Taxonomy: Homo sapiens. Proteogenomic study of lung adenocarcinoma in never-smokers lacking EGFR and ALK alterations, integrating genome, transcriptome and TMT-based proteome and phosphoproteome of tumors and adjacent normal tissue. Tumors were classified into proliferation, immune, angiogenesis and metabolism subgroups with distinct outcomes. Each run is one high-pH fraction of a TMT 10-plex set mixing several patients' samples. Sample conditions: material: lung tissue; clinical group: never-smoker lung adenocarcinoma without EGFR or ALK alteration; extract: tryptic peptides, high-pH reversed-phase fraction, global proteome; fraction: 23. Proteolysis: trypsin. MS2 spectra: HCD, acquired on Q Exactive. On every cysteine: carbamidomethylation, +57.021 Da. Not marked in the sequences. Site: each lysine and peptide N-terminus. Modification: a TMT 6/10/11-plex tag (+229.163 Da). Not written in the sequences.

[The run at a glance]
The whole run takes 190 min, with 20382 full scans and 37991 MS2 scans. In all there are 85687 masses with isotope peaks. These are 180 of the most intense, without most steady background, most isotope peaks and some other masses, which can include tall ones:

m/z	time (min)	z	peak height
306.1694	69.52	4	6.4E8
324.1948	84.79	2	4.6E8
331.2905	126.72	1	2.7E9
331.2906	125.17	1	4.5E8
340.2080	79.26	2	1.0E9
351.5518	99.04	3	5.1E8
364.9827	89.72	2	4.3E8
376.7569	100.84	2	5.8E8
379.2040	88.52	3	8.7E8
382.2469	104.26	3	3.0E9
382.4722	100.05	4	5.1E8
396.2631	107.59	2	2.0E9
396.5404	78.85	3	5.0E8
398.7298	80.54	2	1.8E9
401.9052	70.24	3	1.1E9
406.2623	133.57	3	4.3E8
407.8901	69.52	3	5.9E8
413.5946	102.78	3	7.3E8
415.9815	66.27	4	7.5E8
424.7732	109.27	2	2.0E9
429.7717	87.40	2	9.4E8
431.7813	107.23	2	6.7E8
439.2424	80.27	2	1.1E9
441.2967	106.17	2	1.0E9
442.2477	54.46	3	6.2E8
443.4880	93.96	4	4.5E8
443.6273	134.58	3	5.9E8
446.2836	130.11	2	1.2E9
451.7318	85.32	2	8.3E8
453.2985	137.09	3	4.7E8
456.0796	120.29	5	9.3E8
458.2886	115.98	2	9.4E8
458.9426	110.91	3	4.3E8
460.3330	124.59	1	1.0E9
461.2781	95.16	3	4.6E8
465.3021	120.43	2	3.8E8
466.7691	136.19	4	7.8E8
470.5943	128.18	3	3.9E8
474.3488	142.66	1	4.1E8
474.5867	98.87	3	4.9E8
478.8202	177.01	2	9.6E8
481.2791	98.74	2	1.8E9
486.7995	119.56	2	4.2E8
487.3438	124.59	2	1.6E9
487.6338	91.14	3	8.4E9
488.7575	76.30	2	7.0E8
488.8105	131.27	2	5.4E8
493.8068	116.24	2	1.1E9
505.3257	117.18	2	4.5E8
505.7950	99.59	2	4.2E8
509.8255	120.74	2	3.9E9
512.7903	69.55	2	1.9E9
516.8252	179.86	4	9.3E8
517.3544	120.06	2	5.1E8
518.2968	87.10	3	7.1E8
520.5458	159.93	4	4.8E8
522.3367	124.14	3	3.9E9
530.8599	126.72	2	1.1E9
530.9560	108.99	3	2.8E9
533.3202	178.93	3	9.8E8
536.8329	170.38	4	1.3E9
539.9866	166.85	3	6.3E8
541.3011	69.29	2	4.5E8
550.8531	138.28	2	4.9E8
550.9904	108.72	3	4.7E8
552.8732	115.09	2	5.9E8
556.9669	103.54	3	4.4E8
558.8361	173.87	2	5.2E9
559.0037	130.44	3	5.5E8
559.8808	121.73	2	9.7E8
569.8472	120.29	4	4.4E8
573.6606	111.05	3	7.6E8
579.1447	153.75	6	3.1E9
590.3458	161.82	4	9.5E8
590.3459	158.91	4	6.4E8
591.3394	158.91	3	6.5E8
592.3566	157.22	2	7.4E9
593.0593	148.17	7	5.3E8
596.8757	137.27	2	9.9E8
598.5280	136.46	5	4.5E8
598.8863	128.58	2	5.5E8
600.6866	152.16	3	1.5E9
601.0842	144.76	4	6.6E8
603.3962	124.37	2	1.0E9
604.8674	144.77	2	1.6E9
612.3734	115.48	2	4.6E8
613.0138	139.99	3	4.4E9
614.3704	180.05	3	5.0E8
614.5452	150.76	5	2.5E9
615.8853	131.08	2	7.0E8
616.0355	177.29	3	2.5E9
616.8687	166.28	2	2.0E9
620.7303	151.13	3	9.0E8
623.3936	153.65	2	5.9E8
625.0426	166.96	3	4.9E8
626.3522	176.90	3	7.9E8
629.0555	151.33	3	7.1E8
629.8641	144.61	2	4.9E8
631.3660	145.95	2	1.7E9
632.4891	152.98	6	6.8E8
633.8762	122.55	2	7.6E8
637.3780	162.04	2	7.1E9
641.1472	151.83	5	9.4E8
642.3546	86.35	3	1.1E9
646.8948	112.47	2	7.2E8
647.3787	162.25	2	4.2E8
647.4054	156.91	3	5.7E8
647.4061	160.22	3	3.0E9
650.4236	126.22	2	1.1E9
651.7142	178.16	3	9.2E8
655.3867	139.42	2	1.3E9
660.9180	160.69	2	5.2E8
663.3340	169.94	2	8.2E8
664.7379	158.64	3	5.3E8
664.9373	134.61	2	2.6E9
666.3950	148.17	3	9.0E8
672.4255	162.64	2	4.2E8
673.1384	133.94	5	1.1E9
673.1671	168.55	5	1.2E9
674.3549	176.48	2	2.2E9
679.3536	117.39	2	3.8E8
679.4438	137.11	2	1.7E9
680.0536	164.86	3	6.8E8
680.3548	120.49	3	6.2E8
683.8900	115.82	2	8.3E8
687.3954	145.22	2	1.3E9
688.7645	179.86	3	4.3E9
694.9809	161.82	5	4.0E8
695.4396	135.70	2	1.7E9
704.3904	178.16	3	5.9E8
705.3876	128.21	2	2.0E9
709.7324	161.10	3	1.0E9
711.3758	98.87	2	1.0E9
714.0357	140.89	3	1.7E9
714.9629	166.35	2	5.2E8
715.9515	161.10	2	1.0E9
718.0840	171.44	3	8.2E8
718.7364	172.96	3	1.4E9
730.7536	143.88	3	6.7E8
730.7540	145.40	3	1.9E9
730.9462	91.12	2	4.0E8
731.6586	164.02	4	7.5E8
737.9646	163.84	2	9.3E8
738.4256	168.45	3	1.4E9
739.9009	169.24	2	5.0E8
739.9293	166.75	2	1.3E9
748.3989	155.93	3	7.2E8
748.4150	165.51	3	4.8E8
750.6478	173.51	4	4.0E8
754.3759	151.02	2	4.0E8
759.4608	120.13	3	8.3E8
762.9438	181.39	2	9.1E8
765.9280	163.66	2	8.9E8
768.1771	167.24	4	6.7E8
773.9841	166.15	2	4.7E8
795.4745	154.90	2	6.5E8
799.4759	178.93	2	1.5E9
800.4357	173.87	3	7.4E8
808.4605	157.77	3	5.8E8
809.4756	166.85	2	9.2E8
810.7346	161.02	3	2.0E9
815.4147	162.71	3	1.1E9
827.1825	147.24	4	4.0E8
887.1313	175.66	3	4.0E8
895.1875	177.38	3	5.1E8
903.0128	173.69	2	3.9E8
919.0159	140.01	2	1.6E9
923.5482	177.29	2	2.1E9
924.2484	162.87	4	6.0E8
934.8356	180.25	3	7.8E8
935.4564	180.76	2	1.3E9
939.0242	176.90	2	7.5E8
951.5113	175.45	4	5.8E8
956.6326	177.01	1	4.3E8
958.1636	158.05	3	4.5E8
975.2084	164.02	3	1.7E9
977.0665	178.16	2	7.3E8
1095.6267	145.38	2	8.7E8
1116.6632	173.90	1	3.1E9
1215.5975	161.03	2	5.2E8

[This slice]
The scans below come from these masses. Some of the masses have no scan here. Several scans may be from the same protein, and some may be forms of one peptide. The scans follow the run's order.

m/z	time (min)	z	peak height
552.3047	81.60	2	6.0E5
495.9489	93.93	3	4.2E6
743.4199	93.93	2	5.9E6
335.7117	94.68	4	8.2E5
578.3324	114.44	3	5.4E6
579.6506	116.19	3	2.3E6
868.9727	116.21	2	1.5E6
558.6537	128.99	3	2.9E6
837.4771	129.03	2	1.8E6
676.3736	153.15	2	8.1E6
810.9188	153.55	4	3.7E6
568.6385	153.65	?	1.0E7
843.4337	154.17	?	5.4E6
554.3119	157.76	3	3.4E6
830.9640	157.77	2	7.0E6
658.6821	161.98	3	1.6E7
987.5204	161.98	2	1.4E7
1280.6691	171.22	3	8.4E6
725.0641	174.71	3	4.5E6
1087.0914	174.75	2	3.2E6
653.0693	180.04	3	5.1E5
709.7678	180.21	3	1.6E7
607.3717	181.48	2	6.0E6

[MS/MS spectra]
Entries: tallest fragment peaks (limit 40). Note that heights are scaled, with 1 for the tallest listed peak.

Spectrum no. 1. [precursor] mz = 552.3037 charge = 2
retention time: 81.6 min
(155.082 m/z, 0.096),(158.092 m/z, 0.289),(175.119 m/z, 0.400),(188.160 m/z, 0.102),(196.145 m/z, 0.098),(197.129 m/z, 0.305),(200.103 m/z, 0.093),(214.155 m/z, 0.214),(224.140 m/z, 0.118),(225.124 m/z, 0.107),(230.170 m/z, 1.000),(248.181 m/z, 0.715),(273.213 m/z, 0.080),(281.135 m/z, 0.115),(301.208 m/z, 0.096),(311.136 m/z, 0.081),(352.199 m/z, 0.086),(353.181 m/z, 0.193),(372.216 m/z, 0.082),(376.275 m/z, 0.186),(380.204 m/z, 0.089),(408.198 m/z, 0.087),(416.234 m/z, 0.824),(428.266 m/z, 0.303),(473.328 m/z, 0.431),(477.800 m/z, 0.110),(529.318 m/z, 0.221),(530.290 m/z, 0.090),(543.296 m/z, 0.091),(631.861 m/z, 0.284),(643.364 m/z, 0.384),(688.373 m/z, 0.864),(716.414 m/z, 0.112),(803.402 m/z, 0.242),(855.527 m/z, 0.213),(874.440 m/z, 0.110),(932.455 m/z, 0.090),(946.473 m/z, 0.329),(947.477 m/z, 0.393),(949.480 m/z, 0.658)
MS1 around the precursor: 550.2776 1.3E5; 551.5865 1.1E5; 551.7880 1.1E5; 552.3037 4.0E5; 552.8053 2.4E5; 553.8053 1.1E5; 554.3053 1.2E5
Assignments:
175.119	y1+ +R
688.373	y6+
803.402	y7+ +D
301.208	b1+ +A
416.234	b2+ +D
529.318	b3+ +I
643.364	b4+ +N
158.092	y1-NH3+
273.213	a1+
543.296	p-H2O++
230.170	whole tag
Putative peptide: ADINTQGR
Conf.: 0.95
Could also be: nothing close
Protein: WD repeat and coiled-coil-containing protein (WDCP, Q9H6R7)

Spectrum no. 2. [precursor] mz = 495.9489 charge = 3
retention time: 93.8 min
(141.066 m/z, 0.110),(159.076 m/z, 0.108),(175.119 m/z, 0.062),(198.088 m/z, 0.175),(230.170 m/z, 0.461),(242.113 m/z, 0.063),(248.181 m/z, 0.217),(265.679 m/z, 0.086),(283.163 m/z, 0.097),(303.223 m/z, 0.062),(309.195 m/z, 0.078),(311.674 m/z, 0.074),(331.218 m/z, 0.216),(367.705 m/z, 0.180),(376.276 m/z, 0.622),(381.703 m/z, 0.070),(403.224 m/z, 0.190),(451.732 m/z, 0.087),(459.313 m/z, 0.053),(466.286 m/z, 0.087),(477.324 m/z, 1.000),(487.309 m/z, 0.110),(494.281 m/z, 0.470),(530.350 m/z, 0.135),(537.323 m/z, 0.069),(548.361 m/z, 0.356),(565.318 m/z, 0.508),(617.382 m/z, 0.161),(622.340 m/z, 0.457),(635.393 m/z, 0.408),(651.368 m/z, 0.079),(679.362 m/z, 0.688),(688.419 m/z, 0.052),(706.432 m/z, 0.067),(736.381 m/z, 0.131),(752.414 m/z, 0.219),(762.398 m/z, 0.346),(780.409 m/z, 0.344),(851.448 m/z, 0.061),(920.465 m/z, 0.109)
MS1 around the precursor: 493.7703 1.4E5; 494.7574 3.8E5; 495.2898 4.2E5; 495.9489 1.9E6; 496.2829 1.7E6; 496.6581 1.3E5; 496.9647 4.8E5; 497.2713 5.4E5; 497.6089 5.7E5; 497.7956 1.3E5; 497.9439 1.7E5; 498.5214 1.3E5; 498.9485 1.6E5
Assignments:
376.276	y1+ +K
477.324	y2+ +T
548.361	y3+ +A
635.393	y4+ +S
706.432	y5+ +A
331.218	b1+ +T
494.281	b2+ +Y
565.318	b3+ +A
622.340	b4+ +G
679.362	b5+ +G
780.409	b6+ +T
851.448	b7+ +A
459.313	y2-H2O+
530.350	y3-H2O+
265.679	y3-H2O++
617.382	y4-H2O+
309.195	y4-H2O++
688.419	y5-H2O+
762.398	b6-H2O+
920.465	b8-H2O+
303.223	a1+
466.286	a2+
537.323	a3+
651.368	a5+
752.414	a6+
141.066	GT-H2O internal
159.076	GT internal
230.170	whole tag
Putative peptide: TYAGGTASATK
Conf.: 0.99
Could also be: nothing close
Protein: Isoform 5 of Calpastatin (CAST, P20810-5)

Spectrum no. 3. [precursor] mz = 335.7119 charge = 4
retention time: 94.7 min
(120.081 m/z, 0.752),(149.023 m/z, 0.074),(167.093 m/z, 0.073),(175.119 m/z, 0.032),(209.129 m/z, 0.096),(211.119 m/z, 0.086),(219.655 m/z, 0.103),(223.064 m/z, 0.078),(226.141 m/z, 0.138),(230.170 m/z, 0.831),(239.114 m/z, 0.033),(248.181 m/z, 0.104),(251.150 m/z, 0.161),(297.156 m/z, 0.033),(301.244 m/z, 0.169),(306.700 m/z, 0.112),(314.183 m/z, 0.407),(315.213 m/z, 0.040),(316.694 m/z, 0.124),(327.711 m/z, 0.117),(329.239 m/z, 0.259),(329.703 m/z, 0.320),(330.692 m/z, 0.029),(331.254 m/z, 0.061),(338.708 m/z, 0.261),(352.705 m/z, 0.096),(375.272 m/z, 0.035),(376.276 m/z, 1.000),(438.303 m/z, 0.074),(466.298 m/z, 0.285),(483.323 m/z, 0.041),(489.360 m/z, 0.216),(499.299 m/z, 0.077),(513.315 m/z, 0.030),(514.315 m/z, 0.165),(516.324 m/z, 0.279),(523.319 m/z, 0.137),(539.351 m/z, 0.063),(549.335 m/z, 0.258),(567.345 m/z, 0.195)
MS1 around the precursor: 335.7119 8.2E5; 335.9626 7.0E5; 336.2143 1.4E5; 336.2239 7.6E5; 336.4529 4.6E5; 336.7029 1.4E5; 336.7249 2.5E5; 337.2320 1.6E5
Assignments:
376.276	y1+ +K
489.360	y2+ +L
329.239	b1+ +V
466.298	b2+ +H
567.345	b3+ +T
352.705	b4++ +H
549.335	b3-H2O+
301.244	a1+
438.303	a2+
539.351	a3+
211.119	HT-CO internal
239.114	HT internal
120.081	Imm-F
230.170	whole tag
Putative peptide: VHTHFLK
Conf.: 0.95
Could also be: nothing close
Protein: Proto-oncogene vav (VAV1, P15498)

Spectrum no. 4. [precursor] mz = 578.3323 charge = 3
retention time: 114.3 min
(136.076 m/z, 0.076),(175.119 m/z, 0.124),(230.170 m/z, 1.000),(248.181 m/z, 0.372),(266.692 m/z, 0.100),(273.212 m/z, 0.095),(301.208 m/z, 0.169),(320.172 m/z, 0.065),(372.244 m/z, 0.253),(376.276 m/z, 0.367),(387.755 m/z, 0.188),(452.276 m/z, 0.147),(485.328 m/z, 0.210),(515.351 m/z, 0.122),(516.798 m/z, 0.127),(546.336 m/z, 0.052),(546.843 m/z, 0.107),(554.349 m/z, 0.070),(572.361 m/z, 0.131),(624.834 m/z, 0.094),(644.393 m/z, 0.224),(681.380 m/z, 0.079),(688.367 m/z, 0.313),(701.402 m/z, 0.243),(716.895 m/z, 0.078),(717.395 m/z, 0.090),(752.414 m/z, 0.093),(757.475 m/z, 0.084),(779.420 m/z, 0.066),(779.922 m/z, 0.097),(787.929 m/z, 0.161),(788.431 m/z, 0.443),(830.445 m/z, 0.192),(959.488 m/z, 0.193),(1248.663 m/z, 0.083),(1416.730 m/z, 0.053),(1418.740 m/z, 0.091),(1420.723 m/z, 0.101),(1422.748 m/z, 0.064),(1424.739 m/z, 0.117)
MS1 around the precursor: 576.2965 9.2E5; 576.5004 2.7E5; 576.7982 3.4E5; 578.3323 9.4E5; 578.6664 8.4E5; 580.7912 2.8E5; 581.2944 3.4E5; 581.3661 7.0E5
Assignments:
376.276	y1+ +K
266.692	y2++ +R
387.755	y4++ +LE
452.276	y5++ +E
516.798	y6++ +E
1248.663	y8+ +SE
624.834	y8++
681.380	y9++ +L
716.895	y10++ +A
301.208	b1+ +A
372.244	b2+ +A
485.328	b3+ +L
572.361	b4+ +S
701.402	b5+ +E
830.445	b6+ +E
959.488	b7+ +E
515.351	y2-NH3+
644.393	y3-NH3+
757.475	y4-NH3+
554.349	b4-H2O+
273.212	a1+
230.170	whole tag
717.395	y10++ isotope
Putative peptide: AALSEEELERK
Conf.: 0.99
Could also be: nothing close
Protein: Eukaryotic translation initiation factor 4 gamma 3 (EIF4G3, O43432)

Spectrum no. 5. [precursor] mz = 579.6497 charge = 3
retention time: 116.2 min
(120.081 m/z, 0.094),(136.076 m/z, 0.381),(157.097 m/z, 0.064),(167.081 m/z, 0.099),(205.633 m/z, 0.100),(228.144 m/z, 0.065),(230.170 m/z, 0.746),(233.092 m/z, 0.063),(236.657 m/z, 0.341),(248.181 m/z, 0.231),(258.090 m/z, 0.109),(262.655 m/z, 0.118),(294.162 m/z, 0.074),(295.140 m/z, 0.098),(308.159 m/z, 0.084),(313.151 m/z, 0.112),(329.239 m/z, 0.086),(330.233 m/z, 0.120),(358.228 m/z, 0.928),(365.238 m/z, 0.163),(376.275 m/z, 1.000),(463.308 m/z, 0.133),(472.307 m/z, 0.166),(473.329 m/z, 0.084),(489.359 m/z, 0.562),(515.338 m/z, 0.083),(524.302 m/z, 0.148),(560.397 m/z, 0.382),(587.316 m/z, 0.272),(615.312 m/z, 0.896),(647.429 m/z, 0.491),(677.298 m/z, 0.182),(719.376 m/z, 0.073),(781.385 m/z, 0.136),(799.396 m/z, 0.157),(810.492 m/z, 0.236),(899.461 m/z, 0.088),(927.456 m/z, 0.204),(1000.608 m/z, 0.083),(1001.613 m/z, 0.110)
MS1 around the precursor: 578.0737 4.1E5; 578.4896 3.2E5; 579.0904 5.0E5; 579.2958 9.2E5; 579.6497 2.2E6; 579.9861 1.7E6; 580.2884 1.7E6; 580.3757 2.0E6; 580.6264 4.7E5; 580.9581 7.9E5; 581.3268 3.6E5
Assignments:
376.275	y1+ +K
489.359	y2+ +I
560.397	y3+ +A
647.429	y4+ +S
810.492	y5+ +Y
358.228	b1+ +Q
615.312	b3+ +PC
799.396	b5+ +PS
927.456	b6+ +Q
781.385	b5-H2O+
330.233	a1+
587.316	a3+
899.461	a6+
258.090	PC internal
295.140	PSQ-H2O internal
313.151	PSQ internal
136.076	Imm-Y
230.170	whole tag
Putative peptide: QPCPSQYSAIK
Conf.: 0.99
Could also be: nothing close
Protein: 3'(2'),5'-bisphosphate nucleotidase 1 (BPNT1, O95861)

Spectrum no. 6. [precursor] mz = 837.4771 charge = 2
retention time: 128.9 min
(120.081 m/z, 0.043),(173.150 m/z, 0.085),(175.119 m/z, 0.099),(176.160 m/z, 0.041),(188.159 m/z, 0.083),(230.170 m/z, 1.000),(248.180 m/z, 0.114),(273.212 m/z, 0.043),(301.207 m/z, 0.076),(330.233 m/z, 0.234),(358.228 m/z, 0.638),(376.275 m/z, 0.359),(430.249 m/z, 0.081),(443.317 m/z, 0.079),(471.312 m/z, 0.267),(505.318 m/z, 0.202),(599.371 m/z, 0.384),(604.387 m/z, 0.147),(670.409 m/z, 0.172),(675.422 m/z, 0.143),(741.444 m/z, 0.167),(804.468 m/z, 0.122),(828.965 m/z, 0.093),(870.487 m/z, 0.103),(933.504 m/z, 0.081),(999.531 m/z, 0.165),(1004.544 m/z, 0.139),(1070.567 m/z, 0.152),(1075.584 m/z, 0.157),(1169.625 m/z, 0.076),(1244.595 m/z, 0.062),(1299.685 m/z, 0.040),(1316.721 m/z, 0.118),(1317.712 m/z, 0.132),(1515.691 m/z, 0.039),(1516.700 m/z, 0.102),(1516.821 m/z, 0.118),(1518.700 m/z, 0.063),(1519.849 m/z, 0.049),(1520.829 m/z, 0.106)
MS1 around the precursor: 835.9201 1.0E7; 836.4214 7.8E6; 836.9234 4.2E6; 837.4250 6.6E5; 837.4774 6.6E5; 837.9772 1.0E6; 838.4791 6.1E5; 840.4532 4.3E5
Assignments:
376.275	y1+ +K
505.318	y2+ +E
604.387	y3+ +V
675.422	y4+ +A
804.468	y5+ +E
933.504	y6+ +E
1004.544	y7+ +A
1075.584	y8+ +A
1316.721	y10+ +LQ
358.228	b1+ +Q
471.312	b2+ +L
599.371	b3+ +Q
670.409	b4+ +A
741.444	b5+ +A
870.487	b6+ +E
999.531	b7+ +E
1070.567	b8+ +A
1169.625	b9+ +V
330.233	a1+
443.317	a2+
828.965	p-NH3++
230.170	whole tag
Putative peptide: QLQAAEEAVEK
Conf.: 0.99
Could also be: nothing close
Protein: FYVE and coiled-coil domain-containing protein 1 (FYCO1, Q9BQS8)

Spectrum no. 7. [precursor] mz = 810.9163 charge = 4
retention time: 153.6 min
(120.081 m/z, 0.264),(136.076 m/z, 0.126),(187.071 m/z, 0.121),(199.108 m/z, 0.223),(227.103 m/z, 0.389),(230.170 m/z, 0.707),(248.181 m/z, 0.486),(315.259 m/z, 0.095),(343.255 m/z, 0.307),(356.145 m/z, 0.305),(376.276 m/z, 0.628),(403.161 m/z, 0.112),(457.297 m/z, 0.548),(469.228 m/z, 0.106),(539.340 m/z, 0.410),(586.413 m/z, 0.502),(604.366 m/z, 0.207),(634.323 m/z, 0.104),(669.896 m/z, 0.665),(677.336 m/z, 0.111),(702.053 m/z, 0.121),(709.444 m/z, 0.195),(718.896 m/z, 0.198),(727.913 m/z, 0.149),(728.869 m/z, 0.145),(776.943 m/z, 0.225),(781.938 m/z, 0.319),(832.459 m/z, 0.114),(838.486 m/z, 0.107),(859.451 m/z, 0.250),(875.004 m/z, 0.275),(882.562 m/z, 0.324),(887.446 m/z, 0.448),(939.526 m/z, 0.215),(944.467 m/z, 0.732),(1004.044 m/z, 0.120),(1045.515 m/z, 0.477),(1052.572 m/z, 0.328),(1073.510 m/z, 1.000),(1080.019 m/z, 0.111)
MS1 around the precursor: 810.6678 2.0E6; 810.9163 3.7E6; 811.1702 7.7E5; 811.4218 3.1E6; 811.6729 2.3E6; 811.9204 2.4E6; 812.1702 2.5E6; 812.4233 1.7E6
Assignments:
376.276	y1+ +K
586.413	y3+ +PL
882.562	y6+ +PAQ
669.896	y9++ +NWR
776.943	y11++ +VD
343.255	b1+ +L
457.297	b2+ +N
604.366	b3+ +F
887.446	b6+ +N(-nh3)GE
944.467	b7+ +G
1073.510	b8+ +E
718.896	y10-NH3++
315.259	a1+
859.451	a6+
1045.515	a8+
187.071	GE internal
199.108	EP-CO internal
227.103	EP internal
356.145	EPE internal
469.228	PEEL internal
120.081	Imm-F
230.170	whole tag
Putative peptide: LNFN(-nh3)GEGEPEELM(ox)VDNWRPAQPLK
Conf.: 0.30
Could also be: LNFN(-nh3)GEGEP(ox)EELMVDNWRPAQPLK (0.05); none of these (0.65)
These differ only in where the modification sits.
Protein: Carbonic anhydrase 2 (CA2, P00918), if the peptide is right

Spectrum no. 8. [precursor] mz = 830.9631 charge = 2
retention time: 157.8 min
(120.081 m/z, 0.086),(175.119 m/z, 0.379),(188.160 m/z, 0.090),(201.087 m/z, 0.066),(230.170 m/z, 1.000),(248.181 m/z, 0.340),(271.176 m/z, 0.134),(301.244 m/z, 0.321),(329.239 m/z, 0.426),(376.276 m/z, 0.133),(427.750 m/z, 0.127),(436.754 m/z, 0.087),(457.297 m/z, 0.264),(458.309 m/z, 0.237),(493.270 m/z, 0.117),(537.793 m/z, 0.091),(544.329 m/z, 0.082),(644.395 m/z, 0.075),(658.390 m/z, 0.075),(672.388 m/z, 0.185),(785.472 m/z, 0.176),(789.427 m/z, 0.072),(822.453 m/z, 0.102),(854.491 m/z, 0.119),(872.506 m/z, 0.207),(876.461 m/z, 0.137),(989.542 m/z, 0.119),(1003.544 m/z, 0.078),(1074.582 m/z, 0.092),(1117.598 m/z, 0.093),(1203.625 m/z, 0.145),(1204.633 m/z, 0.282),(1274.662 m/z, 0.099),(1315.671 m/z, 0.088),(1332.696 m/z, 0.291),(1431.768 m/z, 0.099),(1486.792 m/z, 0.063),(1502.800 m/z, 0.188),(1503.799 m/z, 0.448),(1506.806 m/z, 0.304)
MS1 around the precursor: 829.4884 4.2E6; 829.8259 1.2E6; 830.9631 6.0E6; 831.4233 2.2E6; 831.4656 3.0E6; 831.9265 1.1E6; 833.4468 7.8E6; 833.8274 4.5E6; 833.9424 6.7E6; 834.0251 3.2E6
Assignments:
175.119	y1+ +R
458.309	y4+ +AVL
658.390	y6+ +AE
789.427	y7+ +M
876.461	y8+ +S
989.542	y9+ +L
1117.598	y10+ +Q
1204.633	y11+ +S
1332.696	y12+ +Q
329.239	b1+ +V
457.297	b2+ +Q
544.329	b3+ +S
672.388	b4+ +Q
785.472	b5+ +L
872.506	b6+ +S
1003.544	b7+ +M
1074.582	b8+ +A
1203.625	b9+ +E
1274.662	b10+ +A
271.176	y2-NH3+
1315.671	y12-NH3+
854.491	b6-H2O+
301.244	a1+
644.395	a4+
822.453	p-NH3++
201.087	AE internal
230.170	whole tag
Putative peptide: VQSQLSMAEAVLR
Conf.: 0.99
Could also be: nothing close
Protein: FYVE and coiled-coil domain-containing protein 1 (FYCO1, Q9BQS8)

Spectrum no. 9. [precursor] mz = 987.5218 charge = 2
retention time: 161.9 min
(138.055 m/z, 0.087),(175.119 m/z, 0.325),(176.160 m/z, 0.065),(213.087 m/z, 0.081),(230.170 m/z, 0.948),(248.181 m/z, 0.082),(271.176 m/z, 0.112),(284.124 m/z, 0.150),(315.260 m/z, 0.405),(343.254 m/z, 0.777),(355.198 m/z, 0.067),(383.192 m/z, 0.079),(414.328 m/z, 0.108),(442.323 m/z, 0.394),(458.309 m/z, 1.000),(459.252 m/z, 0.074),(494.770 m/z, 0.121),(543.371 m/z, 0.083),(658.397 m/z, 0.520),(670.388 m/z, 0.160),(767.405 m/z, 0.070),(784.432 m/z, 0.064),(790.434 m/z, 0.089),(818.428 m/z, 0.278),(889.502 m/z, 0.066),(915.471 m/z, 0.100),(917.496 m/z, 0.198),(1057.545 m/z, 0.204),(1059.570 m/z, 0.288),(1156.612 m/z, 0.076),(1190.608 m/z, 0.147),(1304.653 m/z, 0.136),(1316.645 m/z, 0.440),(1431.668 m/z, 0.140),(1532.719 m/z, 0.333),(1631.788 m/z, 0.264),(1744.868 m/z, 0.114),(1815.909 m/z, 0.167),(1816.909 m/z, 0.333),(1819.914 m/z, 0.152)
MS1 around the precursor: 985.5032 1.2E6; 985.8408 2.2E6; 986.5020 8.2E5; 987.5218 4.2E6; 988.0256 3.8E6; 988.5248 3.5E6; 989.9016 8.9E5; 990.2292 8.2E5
Assignments:
175.119	y1+ +R
458.309	y4+ +AVL
670.388	y6+ +PD
784.432	y7+ +N
915.471	y8+ +M
1057.545	y10+ +AA
1156.612	y11+ +V
1316.645	y12+ +C
1431.668	y13+ +D
1532.719	y14+ +T
1631.788	y15+ +V
343.254	b1+ +L
442.323	b2+ +V
543.371	b3+ +T
658.397	b4+ +D
818.428	b5+ +C
917.496	b6+ +V
1059.570	b8+ +AA
1190.608	b9+ +M
1304.653	b10+ +N
271.176	y2-NH3+
767.405	y7-NH3+
315.260	a1+
414.328	a2+
790.434	a5+
889.502	a6+
213.087	PD internal
284.124	PDA internal
383.192	PDAV internal
230.170	whole tag
Putative peptide: LVTDCVAAMNPDAVLR
Conf.: 0.99
Could also be: nothing close
Protein: 3'(2'),5'-bisphosphate nucleotidase 1 (BPNT1, O95861)

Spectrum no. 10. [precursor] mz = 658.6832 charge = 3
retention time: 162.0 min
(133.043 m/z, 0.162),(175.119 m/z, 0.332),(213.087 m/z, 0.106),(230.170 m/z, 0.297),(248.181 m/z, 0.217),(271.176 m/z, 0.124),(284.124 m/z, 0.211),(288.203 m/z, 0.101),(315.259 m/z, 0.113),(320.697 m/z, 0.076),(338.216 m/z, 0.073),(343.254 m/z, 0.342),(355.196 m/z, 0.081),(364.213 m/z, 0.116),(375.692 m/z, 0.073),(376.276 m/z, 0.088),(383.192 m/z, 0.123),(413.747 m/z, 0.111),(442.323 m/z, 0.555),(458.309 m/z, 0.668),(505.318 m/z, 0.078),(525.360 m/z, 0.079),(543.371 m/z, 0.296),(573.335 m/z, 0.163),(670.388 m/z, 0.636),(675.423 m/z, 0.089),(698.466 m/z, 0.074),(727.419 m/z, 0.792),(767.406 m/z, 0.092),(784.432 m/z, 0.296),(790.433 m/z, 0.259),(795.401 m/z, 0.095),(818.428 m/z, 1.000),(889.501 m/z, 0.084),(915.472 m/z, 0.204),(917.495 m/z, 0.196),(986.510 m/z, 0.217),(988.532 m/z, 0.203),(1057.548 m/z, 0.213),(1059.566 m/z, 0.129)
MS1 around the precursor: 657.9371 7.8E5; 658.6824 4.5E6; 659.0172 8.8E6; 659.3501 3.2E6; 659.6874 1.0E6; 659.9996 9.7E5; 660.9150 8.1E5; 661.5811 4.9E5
Same neutral mass as scan 9, in a different charge state and at about the same time. Recurring here: that scan's b6+, b8+, y1+, y4+, y6+, y7+, y8+ and y10+.
Assignments:
175.119	y1+ +R
288.203	y2+ +L
458.309	y4+ +AV
573.335	y5+ +D
670.388	y6+ +P
784.432	y7+ +N
915.472	y8+ +M
986.510	y9+ +A
1057.548	y10+ +A
343.254	b1+ +L
442.323	b2+ +V
543.371	b3+ +T
818.428	b5+ +DC
917.495	b6+ +V
988.532	b7+ +A
1059.566	b8+ +A
271.176	y2-NH3+
767.406	y7-NH3+
525.360	b3-H2O+
315.259	a1+
790.433	a5+
889.501	a6+
213.087	PD internal
284.124	PDA internal
383.192	PDAV internal
133.043	Imm-C(cam)
230.170	whole tag
Putative peptide: LVTDCVAAMNPDAVLR
Conf.: 0.99
Could also be: nothing close
Protein: 3'(2'),5'-bisphosphate nucleotidase 1 (BPNT1, O95861)

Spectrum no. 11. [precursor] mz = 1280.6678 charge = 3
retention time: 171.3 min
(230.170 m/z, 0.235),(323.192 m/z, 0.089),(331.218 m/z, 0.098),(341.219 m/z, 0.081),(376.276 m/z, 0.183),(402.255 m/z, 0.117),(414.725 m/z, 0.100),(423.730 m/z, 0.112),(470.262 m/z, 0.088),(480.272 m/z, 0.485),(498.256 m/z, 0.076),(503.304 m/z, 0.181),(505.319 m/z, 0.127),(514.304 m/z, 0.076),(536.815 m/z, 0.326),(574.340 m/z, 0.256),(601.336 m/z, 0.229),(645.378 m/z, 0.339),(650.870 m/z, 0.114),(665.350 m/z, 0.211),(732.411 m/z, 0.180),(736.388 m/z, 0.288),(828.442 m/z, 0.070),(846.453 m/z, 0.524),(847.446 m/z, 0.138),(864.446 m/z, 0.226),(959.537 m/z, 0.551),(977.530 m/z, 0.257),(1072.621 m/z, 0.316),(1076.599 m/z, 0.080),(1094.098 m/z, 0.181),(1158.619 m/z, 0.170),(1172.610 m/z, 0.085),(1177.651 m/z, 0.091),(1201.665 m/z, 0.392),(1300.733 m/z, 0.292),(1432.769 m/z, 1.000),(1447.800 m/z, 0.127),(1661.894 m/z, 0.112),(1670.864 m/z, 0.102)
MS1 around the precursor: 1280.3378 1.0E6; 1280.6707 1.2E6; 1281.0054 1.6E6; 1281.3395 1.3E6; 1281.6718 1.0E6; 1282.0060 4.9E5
Assignments:
376.276	y1+ +K
505.319	y2+ +E
665.350	y3+ +C
736.388	y4+ +A
864.446	y5+ +Q
977.530	y6+ +L
1076.599	y7+ +V
1177.651	y8+ +T
1432.769	y11+ +PGT
331.218	b1+ +T
402.255	b2+ +A
503.304	b3+ +T
574.340	b4+ +A
645.378	b5+ +A
732.411	b6+ +S
846.453	b7+ +N
959.537	b8+ +L
1072.621	b9+ +I
1201.665	b10+ +E
1300.733	b11+ +V
1447.800	b12+ +F
1661.894	b14+ +VD
828.442	b7-H2O+
341.219	NLI internal
470.262	NLIE internal
230.170	whole tag
Putative peptide: TATAASNLIEVFVDGQSVM(ox)VEPGTTVLQACEK
Conf.: 0.98
Could also be: nothing close
Protein: NADH-ubiquinone oxidoreductase 75 kDa subunit, mitochondrial (NDUFS1, P28331)

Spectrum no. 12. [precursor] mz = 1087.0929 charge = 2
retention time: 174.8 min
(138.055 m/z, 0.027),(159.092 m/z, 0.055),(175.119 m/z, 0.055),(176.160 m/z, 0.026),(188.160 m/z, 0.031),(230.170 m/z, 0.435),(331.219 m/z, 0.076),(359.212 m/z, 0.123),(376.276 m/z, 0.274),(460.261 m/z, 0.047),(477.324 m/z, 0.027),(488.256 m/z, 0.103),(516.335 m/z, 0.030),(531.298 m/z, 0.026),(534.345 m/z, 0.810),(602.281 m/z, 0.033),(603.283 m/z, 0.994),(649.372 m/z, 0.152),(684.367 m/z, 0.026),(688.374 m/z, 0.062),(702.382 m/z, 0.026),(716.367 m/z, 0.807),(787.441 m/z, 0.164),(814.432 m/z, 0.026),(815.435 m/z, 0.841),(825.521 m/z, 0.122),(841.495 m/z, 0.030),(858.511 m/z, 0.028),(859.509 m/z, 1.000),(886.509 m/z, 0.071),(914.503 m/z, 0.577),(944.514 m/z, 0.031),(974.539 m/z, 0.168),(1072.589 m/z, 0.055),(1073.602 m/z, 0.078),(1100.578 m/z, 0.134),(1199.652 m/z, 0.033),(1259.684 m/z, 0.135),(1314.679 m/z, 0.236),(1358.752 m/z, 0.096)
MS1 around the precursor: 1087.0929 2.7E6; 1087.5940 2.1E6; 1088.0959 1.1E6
Assignments:
376.276	y1+ +K
477.324	y2+ +T
534.345	y3+ +G
649.372	y4+ +D
859.509	y6+ +PL
974.539	y7+ +D
1073.602	y8+ +V
1259.684	y9+ +W
1358.752	y10+ +V
359.212	b1+ +E
488.256	b2+ +E
603.283	b3+ +D
716.367	b4+ +L
815.435	b5+ +V
914.503	b6+ +V
1100.578	b7+ +W
1199.652	b8+ +V
1314.679	b9+ +D
516.335	y3-H2O+
841.495	y6-H2O+
331.219	a1+
460.261	a2+
688.374	a4+
787.441	a5+
886.509	a6+
1072.589	a7+
159.092	Imm-W
230.170	whole tag
Putative peptide: EEDLVVWVDPLDGTK
Conf.: 0.99
Could also be: nothing close
Protein: 3'(2'),5'-bisphosphate nucleotidase 1 (BPNT1, O95861)

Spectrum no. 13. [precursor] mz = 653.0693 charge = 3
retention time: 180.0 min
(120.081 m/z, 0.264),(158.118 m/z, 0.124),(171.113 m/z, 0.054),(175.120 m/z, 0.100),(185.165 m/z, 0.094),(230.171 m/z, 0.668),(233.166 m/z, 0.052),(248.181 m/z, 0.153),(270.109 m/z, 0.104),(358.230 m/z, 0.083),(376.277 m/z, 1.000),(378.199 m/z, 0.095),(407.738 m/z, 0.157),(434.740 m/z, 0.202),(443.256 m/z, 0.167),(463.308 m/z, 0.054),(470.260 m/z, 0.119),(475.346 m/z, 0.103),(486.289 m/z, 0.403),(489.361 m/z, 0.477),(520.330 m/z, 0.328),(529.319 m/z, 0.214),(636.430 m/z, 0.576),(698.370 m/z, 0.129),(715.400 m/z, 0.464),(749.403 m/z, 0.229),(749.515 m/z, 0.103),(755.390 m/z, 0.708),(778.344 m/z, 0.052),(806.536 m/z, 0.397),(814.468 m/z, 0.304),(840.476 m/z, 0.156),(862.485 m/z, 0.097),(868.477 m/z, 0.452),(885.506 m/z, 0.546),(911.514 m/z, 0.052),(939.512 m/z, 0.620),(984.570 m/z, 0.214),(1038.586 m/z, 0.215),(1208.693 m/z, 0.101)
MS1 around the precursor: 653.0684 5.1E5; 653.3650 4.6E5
Assignments:
376.277	y1+ +K
489.361	y2+ +L
636.430	y3+ +F
749.515	y4+ +I
806.536	y5+ +G
358.230	b1+ +Q
486.289	b2+ +Q
698.370	b4+ +PD
755.390	b5+ +G
868.477	b6+ +L
939.512	b7+ +A
1038.586	b8+ +V
1208.693	b10+ +LG
840.476	a6+
911.514	a7+
171.113	GL internal
270.109	PDG internal
120.081	Imm-F
230.171	whole tag
Putative peptide: QQPDGLAVLGIFLK
Conf.: 0.99
Could also be: nothing close
Protein: Carbonic anhydrase 2 (CA2, P00918)

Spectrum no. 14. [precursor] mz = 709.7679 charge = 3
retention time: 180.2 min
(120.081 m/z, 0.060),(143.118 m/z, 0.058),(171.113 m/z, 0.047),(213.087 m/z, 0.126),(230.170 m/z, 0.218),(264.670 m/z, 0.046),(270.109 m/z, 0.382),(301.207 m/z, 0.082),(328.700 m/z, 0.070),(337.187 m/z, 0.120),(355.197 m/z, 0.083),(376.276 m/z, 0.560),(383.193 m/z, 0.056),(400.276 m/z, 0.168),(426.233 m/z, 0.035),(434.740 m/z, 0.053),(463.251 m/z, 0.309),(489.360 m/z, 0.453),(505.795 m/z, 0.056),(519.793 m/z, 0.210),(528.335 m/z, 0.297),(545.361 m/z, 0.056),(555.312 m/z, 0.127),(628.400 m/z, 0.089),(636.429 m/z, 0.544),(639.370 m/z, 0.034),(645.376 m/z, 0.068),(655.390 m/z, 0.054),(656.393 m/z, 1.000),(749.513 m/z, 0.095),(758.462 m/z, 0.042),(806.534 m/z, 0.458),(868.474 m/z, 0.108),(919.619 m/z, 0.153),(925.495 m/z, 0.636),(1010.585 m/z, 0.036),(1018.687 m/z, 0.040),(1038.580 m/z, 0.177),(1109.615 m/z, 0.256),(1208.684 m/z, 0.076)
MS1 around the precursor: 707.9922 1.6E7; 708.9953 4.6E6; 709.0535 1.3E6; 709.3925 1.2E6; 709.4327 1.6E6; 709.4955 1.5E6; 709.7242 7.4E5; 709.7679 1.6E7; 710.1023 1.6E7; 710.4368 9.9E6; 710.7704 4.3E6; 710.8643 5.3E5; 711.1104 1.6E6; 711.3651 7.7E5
Against scan 13, this peptide measures about 170.10 Da heavier. The peaks in common include that scan's y1+, y2+, y3+, y4+ and y5+. Shifted by that mass: scan 13's b1+ to 528.335 (b3+ here), b2+ to 656.393 (b4+ here), b4+ to 868.474 (b6+ here), b5+ to 925.495 (b7+ here), b6+ to 1038.580 (b8+ here).
Assignments:
376.276	y1+ +K
489.360	y2+ +L
636.429	y3+ +F
749.513	y4+ +I
806.534	y5+ +G
919.619	y6+ +L
1018.687	y7+ +V
545.361	y8++ +A
301.207	b1+ +A
400.276	b2+ +V
528.335	b3+ +Q
656.393	b4+ +Q
868.474	b6+ +PD
925.495	b7+ +G
1038.580	b8+ +L
1109.615	b9+ +A
1208.684	b10+ +V
639.370	b4-NH3+
628.400	a4+
1010.585	a8+
143.118	GL-CO internal
171.113	GL internal
213.087	PD internal
270.109	PDG internal
383.193	PDGL internal
120.081	Imm-F
230.170	whole tag
Putative peptide: AVQQPDGLAVLGIFLK
Conf.: 0.99
Could also be: nothing close
Protein: Carbonic anhydrase 2 (CA2, P00918)

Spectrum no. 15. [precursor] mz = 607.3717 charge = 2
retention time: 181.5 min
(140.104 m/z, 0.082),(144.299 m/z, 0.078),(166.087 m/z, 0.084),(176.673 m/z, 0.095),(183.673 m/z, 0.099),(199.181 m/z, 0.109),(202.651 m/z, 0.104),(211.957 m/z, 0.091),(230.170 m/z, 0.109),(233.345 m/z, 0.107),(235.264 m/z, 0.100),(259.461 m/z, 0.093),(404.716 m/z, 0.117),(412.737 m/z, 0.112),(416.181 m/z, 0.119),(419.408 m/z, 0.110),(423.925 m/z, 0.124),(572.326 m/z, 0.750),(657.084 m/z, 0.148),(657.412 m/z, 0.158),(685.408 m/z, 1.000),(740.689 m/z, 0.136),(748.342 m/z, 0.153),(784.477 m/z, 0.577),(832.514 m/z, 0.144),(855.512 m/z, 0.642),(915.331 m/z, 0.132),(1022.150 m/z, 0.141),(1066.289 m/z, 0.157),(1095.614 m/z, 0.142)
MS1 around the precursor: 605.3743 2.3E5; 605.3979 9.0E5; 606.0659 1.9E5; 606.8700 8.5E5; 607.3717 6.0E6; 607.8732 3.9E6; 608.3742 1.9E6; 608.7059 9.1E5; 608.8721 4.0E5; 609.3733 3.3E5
Assignments: -
Putative peptide: no reliable match

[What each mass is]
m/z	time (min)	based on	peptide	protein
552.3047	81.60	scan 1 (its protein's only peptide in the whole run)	ADINTQGR	WDCP (rests on one peptide)
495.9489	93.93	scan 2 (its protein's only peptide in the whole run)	TYAGGTASATK	CAST (rests on one peptide)
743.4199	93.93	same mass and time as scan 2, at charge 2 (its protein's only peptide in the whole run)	TYAGGTASATK	CAST (rests on one peptide)
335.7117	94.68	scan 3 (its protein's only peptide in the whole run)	VHTHFLK	VAV1 (rests on one peptide)
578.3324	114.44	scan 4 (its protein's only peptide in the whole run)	AALSEEELERK	EIF4G3 (rests on one peptide)
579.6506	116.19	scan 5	QPCPSQYSAIK	BPNT1
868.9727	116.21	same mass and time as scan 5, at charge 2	QPCPSQYSAIK	BPNT1
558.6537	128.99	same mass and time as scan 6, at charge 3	QLQAAEEAVEK	FYCO1
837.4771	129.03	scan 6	QLQAAEEAVEK	FYCO1
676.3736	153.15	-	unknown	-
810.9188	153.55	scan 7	LNFN(-nh3)GEGEPEELM(ox)VDNWRPAQPLK (only a guess)	CA2, if the peptide is right
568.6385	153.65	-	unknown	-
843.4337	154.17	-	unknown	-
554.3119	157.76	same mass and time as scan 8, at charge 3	VQSQLSMAEAVLR	FYCO1
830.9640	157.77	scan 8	VQSQLSMAEAVLR	FYCO1
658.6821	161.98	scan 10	LVTDCVAAMNPDAVLR	BPNT1
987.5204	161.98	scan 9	LVTDCVAAMNPDAVLR	BPNT1
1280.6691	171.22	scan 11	TATAASNLIEVFVDGQSVM(ox)VEPGTTVLQACEK	NDUFS1
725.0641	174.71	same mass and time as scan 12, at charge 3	EEDLVVWVDPLDGTK	BPNT1
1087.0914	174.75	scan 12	EEDLVVWVDPLDGTK	BPNT1
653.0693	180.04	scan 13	QQPDGLAVLGIFLK	CA2
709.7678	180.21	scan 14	AVQQPDGLAVLGIFLK	CA2
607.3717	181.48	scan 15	unknown	-

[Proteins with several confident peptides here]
- Scans 5, 9, 10 and 12: 3 peptides of 3'(2'),5'-bisphosphate nucleotidase 1 (BPNT1, O95861). These scans cover residues 98-123 and 202-217 of its 308 residues.
- Scans 6 and 8: 2 peptides of FYVE and coiled-coil domain-containing protein 1 (FYCO1, Q9BQS8). These scans cover residues 809-821 and 1038-1048 of its 1478 residues.
- Scans 13 and 14: 2 peptides of Carbonic anhydrase 2 (CA2, P00918). These scans cover residues 133-148 of its 260 residues. Scan 7 may belong here too.